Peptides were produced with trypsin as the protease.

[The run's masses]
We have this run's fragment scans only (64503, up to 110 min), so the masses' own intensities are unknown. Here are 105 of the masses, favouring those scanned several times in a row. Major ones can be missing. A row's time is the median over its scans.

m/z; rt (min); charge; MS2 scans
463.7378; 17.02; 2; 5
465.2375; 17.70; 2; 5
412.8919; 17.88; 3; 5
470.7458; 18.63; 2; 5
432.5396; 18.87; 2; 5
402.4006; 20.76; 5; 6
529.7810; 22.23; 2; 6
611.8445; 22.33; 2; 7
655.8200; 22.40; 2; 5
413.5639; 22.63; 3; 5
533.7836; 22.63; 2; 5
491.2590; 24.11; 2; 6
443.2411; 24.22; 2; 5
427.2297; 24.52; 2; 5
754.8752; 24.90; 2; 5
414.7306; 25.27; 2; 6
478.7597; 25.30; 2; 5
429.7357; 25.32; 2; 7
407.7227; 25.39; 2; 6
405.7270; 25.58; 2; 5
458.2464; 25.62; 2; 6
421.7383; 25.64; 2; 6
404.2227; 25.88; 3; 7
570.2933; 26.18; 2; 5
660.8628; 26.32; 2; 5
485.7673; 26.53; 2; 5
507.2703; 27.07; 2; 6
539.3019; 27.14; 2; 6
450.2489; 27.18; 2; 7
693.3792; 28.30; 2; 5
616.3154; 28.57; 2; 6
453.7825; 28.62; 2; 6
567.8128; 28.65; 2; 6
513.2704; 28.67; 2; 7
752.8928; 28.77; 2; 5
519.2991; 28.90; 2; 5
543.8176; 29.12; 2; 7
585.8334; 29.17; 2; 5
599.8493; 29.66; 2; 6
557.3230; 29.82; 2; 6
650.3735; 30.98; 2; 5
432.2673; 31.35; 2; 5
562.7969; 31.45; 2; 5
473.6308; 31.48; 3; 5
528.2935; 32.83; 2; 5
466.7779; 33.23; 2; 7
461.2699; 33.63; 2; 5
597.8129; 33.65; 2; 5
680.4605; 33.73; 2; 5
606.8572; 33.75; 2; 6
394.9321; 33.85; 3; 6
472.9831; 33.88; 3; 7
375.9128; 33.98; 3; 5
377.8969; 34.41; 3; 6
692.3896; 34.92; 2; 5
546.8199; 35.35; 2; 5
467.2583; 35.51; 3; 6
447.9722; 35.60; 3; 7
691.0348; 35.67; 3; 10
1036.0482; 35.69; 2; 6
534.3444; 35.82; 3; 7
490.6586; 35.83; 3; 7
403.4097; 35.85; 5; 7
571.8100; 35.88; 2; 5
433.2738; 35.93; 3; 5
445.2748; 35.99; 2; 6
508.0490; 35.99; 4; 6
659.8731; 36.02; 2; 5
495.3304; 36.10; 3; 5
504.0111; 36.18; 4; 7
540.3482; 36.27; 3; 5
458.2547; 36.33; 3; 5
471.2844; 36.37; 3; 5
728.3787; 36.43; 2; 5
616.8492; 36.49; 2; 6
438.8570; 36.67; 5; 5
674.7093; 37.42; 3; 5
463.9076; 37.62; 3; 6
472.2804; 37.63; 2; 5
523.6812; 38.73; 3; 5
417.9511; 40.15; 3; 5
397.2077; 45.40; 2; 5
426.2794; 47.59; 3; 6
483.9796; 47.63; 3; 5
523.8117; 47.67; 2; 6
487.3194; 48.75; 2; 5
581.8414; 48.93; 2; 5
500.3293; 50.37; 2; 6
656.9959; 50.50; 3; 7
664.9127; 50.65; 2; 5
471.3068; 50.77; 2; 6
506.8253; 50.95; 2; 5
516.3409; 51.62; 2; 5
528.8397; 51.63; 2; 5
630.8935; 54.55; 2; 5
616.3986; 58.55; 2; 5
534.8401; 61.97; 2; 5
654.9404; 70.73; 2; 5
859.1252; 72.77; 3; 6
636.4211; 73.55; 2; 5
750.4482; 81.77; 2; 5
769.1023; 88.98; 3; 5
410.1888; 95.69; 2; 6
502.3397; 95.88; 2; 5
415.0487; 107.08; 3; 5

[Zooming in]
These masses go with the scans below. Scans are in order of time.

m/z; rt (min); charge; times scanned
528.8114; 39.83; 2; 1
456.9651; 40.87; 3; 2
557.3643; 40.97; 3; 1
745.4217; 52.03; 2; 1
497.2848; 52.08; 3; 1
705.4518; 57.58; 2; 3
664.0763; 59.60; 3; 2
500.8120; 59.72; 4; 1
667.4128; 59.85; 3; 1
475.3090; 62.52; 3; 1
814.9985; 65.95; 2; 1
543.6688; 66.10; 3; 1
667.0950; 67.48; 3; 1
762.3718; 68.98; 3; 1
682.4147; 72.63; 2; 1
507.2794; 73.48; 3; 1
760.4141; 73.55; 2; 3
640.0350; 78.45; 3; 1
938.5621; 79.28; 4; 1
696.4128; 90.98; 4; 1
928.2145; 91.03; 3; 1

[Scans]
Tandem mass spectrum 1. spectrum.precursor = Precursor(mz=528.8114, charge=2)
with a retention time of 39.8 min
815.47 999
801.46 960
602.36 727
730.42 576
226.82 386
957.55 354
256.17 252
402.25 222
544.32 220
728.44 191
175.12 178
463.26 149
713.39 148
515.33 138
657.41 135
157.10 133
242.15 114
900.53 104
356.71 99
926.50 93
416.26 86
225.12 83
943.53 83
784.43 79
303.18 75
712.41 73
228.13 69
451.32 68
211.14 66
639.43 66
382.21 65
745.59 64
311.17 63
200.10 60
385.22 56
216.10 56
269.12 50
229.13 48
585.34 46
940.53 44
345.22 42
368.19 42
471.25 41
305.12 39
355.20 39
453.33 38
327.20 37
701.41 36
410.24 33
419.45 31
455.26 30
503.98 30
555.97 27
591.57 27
Fragment matches:
y1 +R 175.12
y2 +Q 303.18
y3 +V 402.25
y4 +I 515.33
y5 +S 602.36
y6 +Q 730.42
y7 +A 801.46
y8 +V 900.53
y9 +G 957.55
b2 +VG 157.10
b3 +V 256.17
b4 +A 327.20
b5 +Q 455.26
y3-NH3 385.22
y5-NH3 585.34
y6-H2O 712.41
y6-NH3 713.39
y6-H2O++ 356.71
y7-NH3 784.43
y9-NH3 940.53
int. AQ 200.10
int. QS 216.10
int. VQ 228.13
What it could be:
* VGVAQSIVQR (0.99)

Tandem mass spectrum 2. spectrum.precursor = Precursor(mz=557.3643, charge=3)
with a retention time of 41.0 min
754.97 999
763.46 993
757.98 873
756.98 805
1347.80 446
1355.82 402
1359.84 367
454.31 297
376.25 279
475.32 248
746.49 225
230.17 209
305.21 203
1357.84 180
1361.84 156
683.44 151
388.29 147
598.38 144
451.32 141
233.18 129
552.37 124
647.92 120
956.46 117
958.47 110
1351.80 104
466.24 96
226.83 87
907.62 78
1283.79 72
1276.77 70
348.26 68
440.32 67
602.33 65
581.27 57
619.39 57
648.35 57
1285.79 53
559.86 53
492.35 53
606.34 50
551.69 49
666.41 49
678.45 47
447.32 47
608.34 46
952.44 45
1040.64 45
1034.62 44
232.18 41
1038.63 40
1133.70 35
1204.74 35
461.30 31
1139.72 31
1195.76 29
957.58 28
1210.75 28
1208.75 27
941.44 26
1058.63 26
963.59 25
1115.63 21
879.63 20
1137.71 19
Fragment matches:
y1 +K(+304.21) 451.32
y2 +T 552.37
y3 +N 666.41
y4 +P 763.46
y5 +K(+304.21) 1195.76
y5++ 598.38
y6++ +V 647.92
b1 +(+304.21)-A 376.25
b2 +V 475.32
b3 +K(+304.21) 907.62
b3++ 454.31
b5++ +PN 559.86
a1 348.26
a2 447.32
a3 879.63
prec-NH3+++ 551.69
cleaved tag 305.21
What it could be:
* (+304.21)-AVK(+304.21)PNTK(+304.21) (0.99)

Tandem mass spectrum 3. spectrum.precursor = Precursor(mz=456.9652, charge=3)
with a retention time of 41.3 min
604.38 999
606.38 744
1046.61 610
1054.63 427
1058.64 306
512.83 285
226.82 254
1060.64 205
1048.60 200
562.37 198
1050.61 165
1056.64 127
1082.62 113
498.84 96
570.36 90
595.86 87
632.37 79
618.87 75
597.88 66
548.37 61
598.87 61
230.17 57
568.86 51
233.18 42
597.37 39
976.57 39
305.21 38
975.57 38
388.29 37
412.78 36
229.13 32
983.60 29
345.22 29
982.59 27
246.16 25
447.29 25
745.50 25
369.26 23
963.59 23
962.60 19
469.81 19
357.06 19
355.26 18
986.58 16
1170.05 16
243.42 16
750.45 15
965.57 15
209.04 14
Fragment matches:
y2 +AR 246.16
y3 +V 345.22
y6 +SSL 632.37
b1++ +(+304.21)-K(+304.21) 369.26
b2++ +S 412.78
b4++ +SL 512.83
b5++ +V 562.37
b6++ +A 597.88
y2-NH3 229.13
b3-H2O++ 447.29
cleaved tag 305.21
What it could be:
* (+304.21)-K(+304.21)SSLVAR (0.70)
* none of these (0.30)

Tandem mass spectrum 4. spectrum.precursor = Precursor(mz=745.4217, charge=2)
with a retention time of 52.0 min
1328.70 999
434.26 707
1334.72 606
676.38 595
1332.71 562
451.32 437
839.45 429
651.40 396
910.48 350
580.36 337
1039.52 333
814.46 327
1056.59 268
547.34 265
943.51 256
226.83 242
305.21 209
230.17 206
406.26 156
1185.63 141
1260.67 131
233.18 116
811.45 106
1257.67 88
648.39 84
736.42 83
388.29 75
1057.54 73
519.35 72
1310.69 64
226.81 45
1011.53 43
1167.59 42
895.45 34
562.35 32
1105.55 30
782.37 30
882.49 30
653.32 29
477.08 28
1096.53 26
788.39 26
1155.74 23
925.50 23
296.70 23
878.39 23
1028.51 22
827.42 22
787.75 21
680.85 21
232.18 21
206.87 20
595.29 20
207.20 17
Fragment matches:
y1 +K(+304.21) 451.32
y2 +E 580.36
y3 +A 651.40
y4 +Y 814.46
y5 +E 943.51
y6 +I 1056.59
b1 +(+304.21)-E 434.26
b2 +I 547.34
b3 +E 676.38
b4 +Y 839.45
b5 +A 910.48
b6 +E 1039.52
y2-H2O 562.35
y5-H2O 925.50
a1 406.26
a2 519.35
a3 648.39
a4 811.45
a5 882.49
a6 1011.53
prec-H2O++ 736.42
cleaved tag 305.21
What it could be:
* (+304.21)-EIEYAEK(+304.21) (0.99)

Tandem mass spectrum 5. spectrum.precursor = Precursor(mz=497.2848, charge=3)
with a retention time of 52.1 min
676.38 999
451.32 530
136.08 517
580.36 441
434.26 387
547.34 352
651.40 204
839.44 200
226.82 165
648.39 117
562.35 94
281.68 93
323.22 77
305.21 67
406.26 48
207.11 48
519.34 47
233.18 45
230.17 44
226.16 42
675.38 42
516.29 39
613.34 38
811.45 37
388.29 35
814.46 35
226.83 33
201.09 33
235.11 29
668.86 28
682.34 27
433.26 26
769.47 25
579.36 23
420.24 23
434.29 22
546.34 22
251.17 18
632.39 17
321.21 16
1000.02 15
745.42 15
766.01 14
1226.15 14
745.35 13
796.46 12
Same neutral mass as scan 4, at another charge and at about the same time. Recurring here: that scan's b1, b2, b3, b4, y1, y2, y3 and y4.
Fragment matches:
y1 +K(+304.21) 451.32
y1++ 226.16
y2 +E 580.36
y3 +A 651.40
y4 +Y 814.46
b1 +(+304.21)-E 434.26
b2 +I 547.34
b3 +E 676.38
b4 +Y 839.44
y1-NH3 434.29
y2-H2O 562.35
y2-H2O++ 281.68
a1 406.26
a2 519.34
a3 648.39
a4 811.45
prec++ 745.42
int. AE 201.09
int. YA-CO 207.11
int. YA 235.11
imm(Y) 136.08
cleaved tag 305.21
What it could be:
* (+304.21)-EIEYAEK(+304.21) (0.99)

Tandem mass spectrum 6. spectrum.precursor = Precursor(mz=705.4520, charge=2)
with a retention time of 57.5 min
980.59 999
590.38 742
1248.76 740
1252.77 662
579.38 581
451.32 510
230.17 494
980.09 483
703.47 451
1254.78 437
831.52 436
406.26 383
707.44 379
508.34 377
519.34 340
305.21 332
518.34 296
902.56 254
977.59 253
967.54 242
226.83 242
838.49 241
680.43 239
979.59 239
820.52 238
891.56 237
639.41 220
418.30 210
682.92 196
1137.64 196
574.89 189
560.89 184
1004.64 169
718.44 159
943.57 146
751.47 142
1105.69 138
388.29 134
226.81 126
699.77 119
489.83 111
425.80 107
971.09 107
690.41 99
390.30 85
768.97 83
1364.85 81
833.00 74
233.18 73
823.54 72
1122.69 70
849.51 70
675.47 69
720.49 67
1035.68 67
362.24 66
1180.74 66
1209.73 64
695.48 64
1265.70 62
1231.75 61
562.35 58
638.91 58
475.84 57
Fragment matches:
y1 +K(+304.21) 451.32
y2 +G 508.34
y3 +A 579.38
y4 +Q 707.44
y5 +L 820.52
y6 +A 891.56
y7 +L 1004.64
b1 +(+304.21)-T 406.26
b2 +L 519.34
b3 +A 590.38
b4 +L 703.47
b5 +Q 831.52
b6 +A 902.56
y3-NH3 562.35
y4-NH3 690.41
a4 675.47
cleaved tag 305.21
What it could be:
* (+304.21)-TLALQAGK(+304.21) (0.99)
Probably mixed in: (+304.21)-LK(+304.21)QGIESATQK(+304.21), 3+, precursor 705.77. Ions: y3 680.43, y4 751.47, y5 838.49, y6 967.54, b4 1035.68, y8 1137.64, y9 1265.70, b7 1364.85

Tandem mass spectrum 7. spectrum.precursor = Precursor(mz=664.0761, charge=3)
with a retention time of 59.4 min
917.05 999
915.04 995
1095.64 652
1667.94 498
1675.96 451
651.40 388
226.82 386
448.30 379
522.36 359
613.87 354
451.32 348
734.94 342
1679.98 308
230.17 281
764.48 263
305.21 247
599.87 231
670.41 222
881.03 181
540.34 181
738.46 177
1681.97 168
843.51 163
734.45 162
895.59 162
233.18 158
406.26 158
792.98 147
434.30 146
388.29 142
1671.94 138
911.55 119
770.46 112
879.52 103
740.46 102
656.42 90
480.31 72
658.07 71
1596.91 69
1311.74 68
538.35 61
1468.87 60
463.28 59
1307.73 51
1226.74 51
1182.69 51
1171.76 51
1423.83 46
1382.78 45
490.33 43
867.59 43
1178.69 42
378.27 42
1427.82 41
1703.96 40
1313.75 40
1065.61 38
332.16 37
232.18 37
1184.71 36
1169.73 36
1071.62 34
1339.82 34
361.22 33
Fragment matches:
y1 +K(+304.21) 451.32
y2 +A 522.36
y3 +E 651.40
y4 +I 764.48
y5 +F 911.55
y7 +PS 1095.64
y9++ +GK(+304.21) 792.98
b1 +(+304.21)-T 406.26
b2 +G 463.28
b3 +K(+304.21) 895.59
b3++ 448.30
b5++ +PS 540.34
b6 +F 1226.74
b6++ 613.87
b7 +I 1339.82
b7++ 670.41
b8 +E 1468.87
b8++ 734.94
b9++ +A 770.46
a1 378.27
a3 867.59
prec-H2O+++ 658.07
int. PSF 332.16
int. GK(+304.21) 490.33
cleaved tag 305.21
What it could be:
* (+304.21)-TGK(+304.21)PSFIEAK(+304.21) (0.99)

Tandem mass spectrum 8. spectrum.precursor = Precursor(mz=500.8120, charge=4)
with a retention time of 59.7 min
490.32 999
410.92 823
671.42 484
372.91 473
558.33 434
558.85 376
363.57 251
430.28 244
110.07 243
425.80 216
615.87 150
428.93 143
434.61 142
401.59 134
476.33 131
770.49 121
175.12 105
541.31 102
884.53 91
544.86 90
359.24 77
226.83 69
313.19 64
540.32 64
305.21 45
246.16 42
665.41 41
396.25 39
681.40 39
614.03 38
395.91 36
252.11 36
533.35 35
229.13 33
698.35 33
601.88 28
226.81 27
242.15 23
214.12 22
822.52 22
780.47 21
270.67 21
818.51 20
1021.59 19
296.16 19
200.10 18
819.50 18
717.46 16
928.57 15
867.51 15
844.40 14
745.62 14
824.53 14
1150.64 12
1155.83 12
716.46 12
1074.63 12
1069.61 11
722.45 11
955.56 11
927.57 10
Fragment matches:
y1 +R 175.12
y2 +A 246.16
y3 +I 359.24
y4 +A 430.28
y5 +Q 558.33
y6 +L 671.42
y7 +V 770.49
y8 +N 884.53
y9 +H 1021.59
b2++ +(+304.21)-LK(+304.21) 425.80
b3++ +E 490.32
b4++ +H 558.85
b4+++ 372.91
b5++ +N 615.87
b5+++ 410.92
b6++ +V 665.41
y2-NH3 229.13
y5-NH3 541.31
y8-NH3 867.51
int. QA 200.10
int. NV 214.12
int. LQ 242.15
int. HN 252.11
int. LQA 313.19
imm(H) 110.07
cleaved tag 305.21
What it could be:
* (+304.21)-LK(+304.21)EHNVLQAIAR (0.99)

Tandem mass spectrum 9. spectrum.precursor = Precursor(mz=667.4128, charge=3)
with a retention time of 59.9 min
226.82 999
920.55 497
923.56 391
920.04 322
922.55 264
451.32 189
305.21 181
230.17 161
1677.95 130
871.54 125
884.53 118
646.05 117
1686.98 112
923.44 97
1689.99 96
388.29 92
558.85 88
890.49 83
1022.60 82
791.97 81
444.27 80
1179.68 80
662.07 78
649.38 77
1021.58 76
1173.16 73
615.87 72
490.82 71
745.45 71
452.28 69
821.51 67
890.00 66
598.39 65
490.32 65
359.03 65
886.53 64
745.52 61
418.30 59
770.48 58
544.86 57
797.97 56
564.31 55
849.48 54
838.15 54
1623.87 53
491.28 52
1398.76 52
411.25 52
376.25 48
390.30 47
Same neutral mass as scan 8, in a different charge state and at about the same time. Shared peaks include scan 8's b3++, b4++, b5++, y7, y8 and y9.
Fragment matches:
y7 770.48
y8 +N 884.53
y9 +H 1021.58
y11++ +K(+304.21)E 791.97
b1 +(+304.21)-L 418.30
b3++ +K(+304.21)E 490.32
b4++ +H 558.85
b5++ +N 615.87
b9++ 821.51
a1 390.30
cleaved tag 305.21
b3++ iso1 490.82
What it could be:
* (+304.21)-LK(+304.21)EHNVLQAIAR (0.90)

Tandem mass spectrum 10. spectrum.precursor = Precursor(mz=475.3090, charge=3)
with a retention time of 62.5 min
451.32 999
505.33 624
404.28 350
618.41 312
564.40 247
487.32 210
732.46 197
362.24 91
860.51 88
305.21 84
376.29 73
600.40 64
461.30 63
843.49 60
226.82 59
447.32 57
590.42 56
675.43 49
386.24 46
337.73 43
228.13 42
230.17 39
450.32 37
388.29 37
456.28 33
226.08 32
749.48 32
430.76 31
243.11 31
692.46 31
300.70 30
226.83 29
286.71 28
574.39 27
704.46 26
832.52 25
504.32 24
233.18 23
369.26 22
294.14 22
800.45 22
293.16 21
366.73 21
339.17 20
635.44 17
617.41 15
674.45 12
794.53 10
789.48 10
Fragment matches:
y1 +K(+304.21) 451.32
y2 +I 564.40
y3 +Q 692.46
b1 +(+304.21)-V 404.28
b2 +T 505.33
b3 +L 618.41
b4 +N 732.46
b5 +Q 860.51
y3-H2O 674.45
y3-NH3 675.43
y4-NH3 789.48
b2-H2O 487.32
b3-H2O 600.40
b5-NH3 843.49
a1 376.29
a3 590.42
a4 704.46
a5 832.52
int. LN 228.13
int. NQ 243.11
cleaved tag 305.21
What it could be:
* (+304.21)-VTLNQIK(+304.21) (0.98)

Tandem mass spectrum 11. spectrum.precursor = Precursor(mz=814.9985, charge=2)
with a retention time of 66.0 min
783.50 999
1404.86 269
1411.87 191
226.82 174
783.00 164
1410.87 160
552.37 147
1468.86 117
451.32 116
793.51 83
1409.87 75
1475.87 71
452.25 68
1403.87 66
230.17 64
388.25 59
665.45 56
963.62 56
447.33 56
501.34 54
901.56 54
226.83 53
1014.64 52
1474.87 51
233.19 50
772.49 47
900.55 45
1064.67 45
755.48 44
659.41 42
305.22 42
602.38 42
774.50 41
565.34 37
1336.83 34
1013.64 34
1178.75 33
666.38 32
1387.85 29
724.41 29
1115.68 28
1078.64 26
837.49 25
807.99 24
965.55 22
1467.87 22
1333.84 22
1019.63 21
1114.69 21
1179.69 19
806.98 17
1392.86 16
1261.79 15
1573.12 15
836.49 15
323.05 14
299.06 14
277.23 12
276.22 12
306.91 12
Fragment matches:
y1 +K(+304.21) 451.32
y2 +T 552.37
y3 +I 665.45
y4 +Q 793.51
y6 +GI 963.62
y7 +T 1064.67
b1 +(+304.21)-M(+15.99) 452.25
b2 +I 565.34
b3 +T 666.38
b5 +GI 836.49
y4-H2O++ 388.25
b2-CH4SO 501.34
b3-CH4SO 602.38
b4-CH4SO 659.41
b5-CH4SO 772.49
b6-CH4SO 900.55
b7-CH4SO 1013.64
b8-CH4SO 1114.69
prec-CH4SO++ 783.00
cleaved tag 305.22
b8-CH4SO iso1 1115.68
What it could be:
* (+304.21)-M(+15.99)ITGIQITK(+304.21) (0.99)

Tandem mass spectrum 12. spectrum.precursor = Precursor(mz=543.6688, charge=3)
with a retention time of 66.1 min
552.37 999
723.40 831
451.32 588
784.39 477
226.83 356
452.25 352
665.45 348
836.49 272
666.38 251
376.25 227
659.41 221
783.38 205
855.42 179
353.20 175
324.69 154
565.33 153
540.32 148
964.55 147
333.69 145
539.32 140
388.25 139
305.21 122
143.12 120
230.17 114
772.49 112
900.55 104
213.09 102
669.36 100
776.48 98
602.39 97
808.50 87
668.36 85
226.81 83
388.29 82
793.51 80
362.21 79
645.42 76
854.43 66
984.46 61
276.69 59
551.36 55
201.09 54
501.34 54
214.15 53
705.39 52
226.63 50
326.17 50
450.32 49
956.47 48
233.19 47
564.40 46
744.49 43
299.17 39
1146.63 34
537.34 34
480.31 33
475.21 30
Same neutral mass as scan 11, at another charge and at about the same time. Recurring here: that scan's b1, b2, b3, b5, y1, y2, y3 and y4.
Fragment matches:
y1 +K(+304.21) 451.32
y2 +T 552.37
y2++ 276.69
y3 +I 665.45
y4 +Q 793.51
b1 +(+304.21)-M(+15.99) 452.25
b2 +I 565.33
b3 +T 666.38
b4 +G 723.40
b5 +I 836.49
b6 +Q 964.55
y4-NH3 776.48
y4-H2O++ 388.25
b2-CH4SO 501.34
b3-CH4SO 602.39
b4-CH4SO 659.41
b4-H2O 705.39
b5-CH4SO 772.49
b6-CH4SO 900.55
a2 537.34
a5 808.50
int. GIQ 299.17
cleaved tag 305.21
What it could be:
* (+304.21)-M(+15.99)ITGIQITK(+304.21) (0.99)

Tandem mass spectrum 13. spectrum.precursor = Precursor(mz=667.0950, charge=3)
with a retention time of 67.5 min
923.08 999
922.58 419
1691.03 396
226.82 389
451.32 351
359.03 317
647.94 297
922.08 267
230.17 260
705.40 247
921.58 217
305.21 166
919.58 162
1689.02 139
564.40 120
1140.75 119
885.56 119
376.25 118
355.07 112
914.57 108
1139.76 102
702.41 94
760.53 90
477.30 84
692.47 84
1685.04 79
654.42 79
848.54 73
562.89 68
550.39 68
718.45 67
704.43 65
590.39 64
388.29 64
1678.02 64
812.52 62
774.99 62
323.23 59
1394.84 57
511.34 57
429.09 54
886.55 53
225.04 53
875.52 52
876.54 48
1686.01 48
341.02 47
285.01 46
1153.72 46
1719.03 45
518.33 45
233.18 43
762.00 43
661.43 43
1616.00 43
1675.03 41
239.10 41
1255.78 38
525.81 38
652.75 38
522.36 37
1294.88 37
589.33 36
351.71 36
Fragment matches:
y1 +K(+304.21) 451.32
y2 +L 564.40
y3 +Q 692.47
y4++ +K(+304.21) 562.89
y6 +GL 1294.88
y6++ 647.94
y8++ +ID 762.00
y9++ +T 812.52
b1 +(+304.21)-A 376.25
b2 +T 477.30
b3 +I 590.39
b4 +D 705.40
b6 +GL 875.52
b7++ +K(+304.21) 654.42
b8++ +Q 718.45
b9++ +L 774.99
prec-NH3+++ 661.43
cleaved tag 305.21
What it could be:
* (+304.21)-ATIDGLK(+304.21)QLK(+304.21) (0.99)

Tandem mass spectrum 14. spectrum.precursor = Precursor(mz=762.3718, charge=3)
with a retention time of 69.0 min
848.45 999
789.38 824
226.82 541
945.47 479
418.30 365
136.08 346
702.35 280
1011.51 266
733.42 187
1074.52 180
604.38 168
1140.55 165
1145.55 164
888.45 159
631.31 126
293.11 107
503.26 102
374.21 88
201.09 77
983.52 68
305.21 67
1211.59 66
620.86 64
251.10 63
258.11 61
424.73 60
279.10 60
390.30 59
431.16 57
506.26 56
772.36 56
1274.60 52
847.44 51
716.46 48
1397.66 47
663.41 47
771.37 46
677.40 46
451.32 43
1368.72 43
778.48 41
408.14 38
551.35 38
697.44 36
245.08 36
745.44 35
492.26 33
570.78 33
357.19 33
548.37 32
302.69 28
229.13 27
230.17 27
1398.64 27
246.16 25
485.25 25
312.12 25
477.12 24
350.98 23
Fragment matches:
y2 +AR 246.16
y3 +Q 374.21
y4 +E 503.26
y5 +Q 631.31
y6 +A 702.35
y7 +S 789.38
y8 +V 888.45
y9 +G 945.47
y10 +E 1074.52
y11 +A 1145.55
y12 +E 1274.60
b1 +(+304.21)-I 418.30
b2 +W 604.38
b3 +E 733.42
b4 +D 848.45
b5 +Y 1011.51
b6 +E 1140.55
b7 +A 1211.59
b9 +EG 1397.66
y2-NH3 229.13
y3-NH3 357.19
y4-H2O 485.25
y7-H2O 771.37
y7-NH3 772.36
a1 390.30
a5 983.52
int. EA 201.09
int. ED 245.08
int. DY-CO 251.10
int. QE 258.11
int. DY 279.10
int. YE 293.11
int. EDY 408.14
int. WED 431.16
imm(Y) 136.08
cleaved tag 305.21
What it could be:
* (+304.21)-IWEDYEAEGVSAQEQAR (0.99)

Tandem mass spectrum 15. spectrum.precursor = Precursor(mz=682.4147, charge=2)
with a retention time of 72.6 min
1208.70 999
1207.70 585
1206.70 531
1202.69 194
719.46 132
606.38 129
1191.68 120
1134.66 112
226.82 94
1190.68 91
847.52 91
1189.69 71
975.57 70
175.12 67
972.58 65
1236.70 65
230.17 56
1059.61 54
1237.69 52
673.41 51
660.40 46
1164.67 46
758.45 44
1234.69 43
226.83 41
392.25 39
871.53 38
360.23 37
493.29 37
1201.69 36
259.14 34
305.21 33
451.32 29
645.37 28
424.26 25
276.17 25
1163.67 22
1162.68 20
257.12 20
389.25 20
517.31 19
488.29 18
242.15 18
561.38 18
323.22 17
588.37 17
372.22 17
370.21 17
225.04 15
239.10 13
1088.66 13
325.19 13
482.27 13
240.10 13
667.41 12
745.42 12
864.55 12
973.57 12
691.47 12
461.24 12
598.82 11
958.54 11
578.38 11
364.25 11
Fragment matches:
y1 +R 175.12
y2 +T 276.17
y3 +L 389.25
y4 +Q 517.31
y5 +Q 645.37
y6 +L 758.45
y7 +L 871.53
y8 +T 972.58
b1 +(+304.21)-S 392.25
b2 +T 493.29
b3 +L 606.38
b4 +L 719.46
b5 +Q 847.52
b6 +Q 975.57
b7 +L 1088.66
y2-NH3 259.14
y3-NH3 372.22
b3-H2O 588.37
a1 364.25
a3 578.38
a4 691.47
prec-H2O++ 673.41
int. LQQ 370.21
cleaved tag 305.21
What it could be:
* (+304.21)-STLLQQLTR (0.99)

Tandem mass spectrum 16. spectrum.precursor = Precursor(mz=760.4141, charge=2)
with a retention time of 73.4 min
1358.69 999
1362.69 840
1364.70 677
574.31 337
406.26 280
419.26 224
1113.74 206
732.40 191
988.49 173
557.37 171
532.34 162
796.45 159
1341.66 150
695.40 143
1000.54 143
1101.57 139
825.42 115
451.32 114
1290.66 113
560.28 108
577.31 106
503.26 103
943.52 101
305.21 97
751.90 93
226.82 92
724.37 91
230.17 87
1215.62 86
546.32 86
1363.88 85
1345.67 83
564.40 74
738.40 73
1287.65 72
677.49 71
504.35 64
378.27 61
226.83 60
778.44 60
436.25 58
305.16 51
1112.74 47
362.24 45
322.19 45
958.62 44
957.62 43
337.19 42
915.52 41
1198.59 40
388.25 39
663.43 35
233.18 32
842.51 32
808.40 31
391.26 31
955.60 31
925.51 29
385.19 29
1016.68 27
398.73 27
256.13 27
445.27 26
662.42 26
Fragment matches:
y2 +FR 322.19
y5 +GPT 577.31
y6 +F 724.37
y7 +T 825.42
y8 +Y 988.49
y9 +I 1101.57
b1 +(+304.21)-N 419.26
b2 +I 532.34
b3 +Y 695.40
b4 +T 796.45
b5 +F 943.52
b6 +G 1000.54
y2-NH3 305.16
y4-NH3 503.26
y5-NH3 560.28
y7-NH3 808.40
b4-H2O 778.44
b5-H2O 925.51
a1 391.26
a2 504.35
a5 915.52
prec-NH3++ 751.90
int. GPT 256.13
cleaved tag 305.21
What it could be:
* (+304.21)-NIYTFGPTFR (0.99)

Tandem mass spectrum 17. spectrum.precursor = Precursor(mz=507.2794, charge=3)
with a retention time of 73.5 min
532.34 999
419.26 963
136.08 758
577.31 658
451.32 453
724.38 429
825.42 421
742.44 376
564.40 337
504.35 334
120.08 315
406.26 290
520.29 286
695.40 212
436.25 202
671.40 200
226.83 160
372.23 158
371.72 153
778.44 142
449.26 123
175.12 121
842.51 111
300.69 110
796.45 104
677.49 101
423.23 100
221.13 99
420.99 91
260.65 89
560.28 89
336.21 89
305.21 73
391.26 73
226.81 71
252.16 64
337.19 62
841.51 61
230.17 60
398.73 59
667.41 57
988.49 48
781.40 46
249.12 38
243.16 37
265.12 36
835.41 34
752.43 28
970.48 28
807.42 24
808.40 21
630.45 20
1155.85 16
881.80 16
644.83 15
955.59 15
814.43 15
The same neutral mass as scan 16, at another charge and at about the same time. Recurring here: scan 16's b1, b2, b3, b4, y5, y6, y7 and y8.
Fragment matches:
y1 +R 175.12
y3 +TF 423.23
y4 +P 520.29
y4++ 260.65
y5 +G 577.31
y6 +F 724.38
y7 +T 825.42
y8 +Y 988.49
b1 +(+304.21)-N 419.26
b2 +I 532.34
b3 +Y 695.40
b4 +T 796.45
y5-NH3 560.28
y7-H2O 807.42
y7-NH3 808.40
y8-H2O 970.48
b4-H2O 778.44
a1 391.26
a2 504.35
a3 667.41
int. TF-CO 221.13
int. TF 249.12
int. YT 265.12
imm(F) 120.08
imm(Y) 136.08
cleaved tag 305.21
What it could be:
* (+304.21)-NIYTFGPTFR (0.99)
Probably mixed in: (+304.21)-TPPAAVLLK(+304.21), 3+, precursor 506.67. Ions: y1 451.32, y2 564.40, b4 671.40, y3 677.49, b5 742.44, b6 841.51

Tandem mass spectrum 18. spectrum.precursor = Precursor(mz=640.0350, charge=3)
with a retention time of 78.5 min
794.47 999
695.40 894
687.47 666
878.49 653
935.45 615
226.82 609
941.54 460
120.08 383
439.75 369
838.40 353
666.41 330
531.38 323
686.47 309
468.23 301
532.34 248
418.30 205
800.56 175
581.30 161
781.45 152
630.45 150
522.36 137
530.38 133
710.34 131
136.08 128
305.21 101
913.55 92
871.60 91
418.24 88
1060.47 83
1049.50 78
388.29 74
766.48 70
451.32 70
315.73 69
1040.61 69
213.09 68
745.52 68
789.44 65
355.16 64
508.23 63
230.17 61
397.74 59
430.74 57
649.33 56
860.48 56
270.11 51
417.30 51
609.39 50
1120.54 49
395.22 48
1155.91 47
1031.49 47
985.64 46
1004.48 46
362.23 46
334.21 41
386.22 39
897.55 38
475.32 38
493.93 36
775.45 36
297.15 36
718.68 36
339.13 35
Fragment matches:
y2 +K(+304.21)A 522.36
y3 +S 609.39
y4 +G 666.41
y6 +PD 878.49
y6++ 439.75
b1 +(+304.21)-G 362.23
b2 +L 475.32
b3 +G 532.34
b4 +Y 695.40
b5 +V 794.47
b6 +F 941.54
b7 +V 1040.61
y6-H2O 860.48
y6-H2O++ 430.74
a5 766.48
a6 913.55
int. PD 213.09
int. PDG 270.11
int. PDGSK(+304.21) 789.44
imm(F) 120.08
imm(Y) 136.08
cleaved tag 305.21
What it could be:
* (+304.21)-GLGYVFVPDGSK(+304.21)A (0.99)

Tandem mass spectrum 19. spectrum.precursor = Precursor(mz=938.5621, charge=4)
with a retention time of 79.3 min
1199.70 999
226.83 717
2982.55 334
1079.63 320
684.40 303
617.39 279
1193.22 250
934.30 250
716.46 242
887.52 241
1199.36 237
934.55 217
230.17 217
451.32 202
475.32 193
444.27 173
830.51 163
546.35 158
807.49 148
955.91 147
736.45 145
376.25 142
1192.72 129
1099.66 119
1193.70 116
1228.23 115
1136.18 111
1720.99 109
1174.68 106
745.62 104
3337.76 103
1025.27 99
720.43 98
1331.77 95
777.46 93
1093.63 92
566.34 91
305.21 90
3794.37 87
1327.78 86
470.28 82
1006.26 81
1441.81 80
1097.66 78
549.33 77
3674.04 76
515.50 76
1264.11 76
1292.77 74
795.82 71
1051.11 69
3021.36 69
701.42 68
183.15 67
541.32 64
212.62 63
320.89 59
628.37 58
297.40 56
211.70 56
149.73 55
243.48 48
Fragment matches:
y1 +K(+304.21) 451.32
y2 +D 566.34
y4 +GI 736.45
y5 +A 807.49
y9++ 777.46
y12++ +GK(+304.21)D 1079.63
y13++ +I 1136.18
y14++ +L 1192.72
y15++ +A 1228.23
y17++ +AQ 1327.78
b1 +(+304.21)-A 376.25
b2 +V 475.32
b3 +A 546.35
b4 +A 617.39
b5 +V 716.46
b6 +N 830.51
b7 +G 887.52
b9 +PI 1097.66
b17++ 1099.66
prec-NH3++++ 934.30
cleaved tag 305.21
prec-NH3++++ iso1 934.55
y14++ iso1 1193.22
What it could be:
* (+304.21)-AVAAVNGPIAQALIGK(+304.21)DAK(+304.21)DQAGIDK(+304.21) (0.50)
* (+304.21)-AVAAVNGPIAQAILGK(+304.21)DAK(+304.21)DQAGIDK(+304.21) (0.50)

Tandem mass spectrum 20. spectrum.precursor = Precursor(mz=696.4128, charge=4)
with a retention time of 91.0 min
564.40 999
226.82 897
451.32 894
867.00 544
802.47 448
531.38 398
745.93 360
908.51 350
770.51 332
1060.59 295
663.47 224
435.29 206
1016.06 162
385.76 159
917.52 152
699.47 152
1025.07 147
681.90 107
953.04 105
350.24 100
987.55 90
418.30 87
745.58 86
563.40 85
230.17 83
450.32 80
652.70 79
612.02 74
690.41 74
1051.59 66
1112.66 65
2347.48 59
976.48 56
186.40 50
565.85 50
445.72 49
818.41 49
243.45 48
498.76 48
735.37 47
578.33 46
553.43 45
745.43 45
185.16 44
Fragment matches:
y1 +K(+304.21) 451.32
y2 +L 564.40
y3 +V 663.47
b1 +(+304.21)-L 418.30
b2 +I 531.38
b4 +PA 699.47
b5 +A 770.51
b9 1112.66
b11++ +LH 681.90
b12++ +Q 745.93
b13++ +I 802.47
b14++ +E 867.00
b15++ +T 917.52
b16++ +A 953.04
b18++ +SG 1025.07
b19++ +A 1060.59
b15-H2O++ 908.51
b17-H2O++ 987.55
b18-H2O++ 1016.06
b19-H2O++ 1051.59
What it could be:
* (+304.21)-LIPAAVEGGLHQIETASGAVLK(+304.21) (0.99)

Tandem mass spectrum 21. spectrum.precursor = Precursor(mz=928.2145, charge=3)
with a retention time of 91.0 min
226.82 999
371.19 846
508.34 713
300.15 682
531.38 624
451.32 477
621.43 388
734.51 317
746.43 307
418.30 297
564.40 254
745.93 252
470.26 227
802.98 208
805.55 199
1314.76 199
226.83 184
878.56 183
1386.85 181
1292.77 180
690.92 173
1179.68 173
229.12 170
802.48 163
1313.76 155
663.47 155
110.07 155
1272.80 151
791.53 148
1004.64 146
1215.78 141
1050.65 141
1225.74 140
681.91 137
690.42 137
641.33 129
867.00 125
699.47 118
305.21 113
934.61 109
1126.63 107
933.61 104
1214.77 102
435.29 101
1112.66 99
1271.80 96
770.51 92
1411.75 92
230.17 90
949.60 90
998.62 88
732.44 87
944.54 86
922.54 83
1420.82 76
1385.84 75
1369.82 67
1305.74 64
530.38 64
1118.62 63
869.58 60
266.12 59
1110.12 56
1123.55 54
Same neutral mass as scan 20, at another charge and at about the same time. Shared peaks include scan 20's b9, b11++, b12++, b13++, b14++, y1, y2 and y3.
Fragment matches:
y1 +K(+304.21) 451.32
y2 +L 564.40
y3 +V 663.47
y4 +A 734.51
y5 +G 791.53
y6 +S 878.56
y7 +A 949.60
y8 +T 1050.65
y9 +E 1179.68
y10 +I 1292.77
y11 +Q 1420.82
y20++ 1126.63
b1 +(+304.21)-L 418.30
b2 +I 531.38
b4 +PA 699.47
b5 +A 770.51
b6 +V 869.58
b7 +E 998.62
b9 +GG 1112.66
b10 +L 1225.74
b11++ +H 681.91
b12++ +Q 745.93
b13++ +I 802.48
b14++ +E 867.00
b20++ 1110.12
prec-NH3+++ 922.54
int. AVE 300.15
int. QIE 371.19
imm(H) 110.07
cleaved tag 305.21
b12++ iso1 746.43
b13++ iso1 802.98
What it could be:
* (+304.21)-LIPAAVEGGLHQIETASGAVLK(+304.21) (0.99)

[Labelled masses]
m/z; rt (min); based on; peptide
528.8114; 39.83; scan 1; VGVAQSIVQR
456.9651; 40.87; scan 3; (+304.21)-K(+304.21)SSLVAR (uncertain)
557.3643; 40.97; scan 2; (+304.21)-AVK(+304.21)PNTK(+304.21)
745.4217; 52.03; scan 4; (+304.21)-EIEYAEK(+304.21)
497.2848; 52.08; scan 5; (+304.21)-EIEYAEK(+304.21)
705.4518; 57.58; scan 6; (+304.21)-TLALQAGK(+304.21)
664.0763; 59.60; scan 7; (+304.21)-TGK(+304.21)PSFIEAK(+304.21)
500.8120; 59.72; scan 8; (+304.21)-LK(+304.21)EHNVLQAIAR
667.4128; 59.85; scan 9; (+304.21)-LK(+304.21)EHNVLQAIAR
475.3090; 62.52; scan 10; (+304.21)-VTLNQIK(+304.21)
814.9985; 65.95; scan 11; (+304.21)-M(+15.99)ITGIQITK(+304.21)
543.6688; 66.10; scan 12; (+304.21)-M(+15.99)ITGIQITK(+304.21)
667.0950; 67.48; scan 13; (+304.21)-ATIDGLK(+304.21)QLK(+304.21)
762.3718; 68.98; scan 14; (+304.21)-IWEDYEAEGVSAQEQAR
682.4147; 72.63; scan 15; (+304.21)-STLLQQLTR
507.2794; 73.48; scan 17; (+304.21)-NIYTFGPTFR
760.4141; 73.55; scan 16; (+304.21)-NIYTFGPTFR
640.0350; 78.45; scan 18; (+304.21)-GLGYVFVPDGSK(+304.21)A
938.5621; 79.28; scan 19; (+304.21)-AVAAVNGPIAQALIGK(+304.21)DAK(+304.21)DQAGIDK(+304.21) (I or L uncertain)
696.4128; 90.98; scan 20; (+304.21)-LIPAAVEGGLHQIETASGAVLK(+304.21)
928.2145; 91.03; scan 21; (+304.21)-LIPAAVEGGLHQIETASGAVLK(+304.21)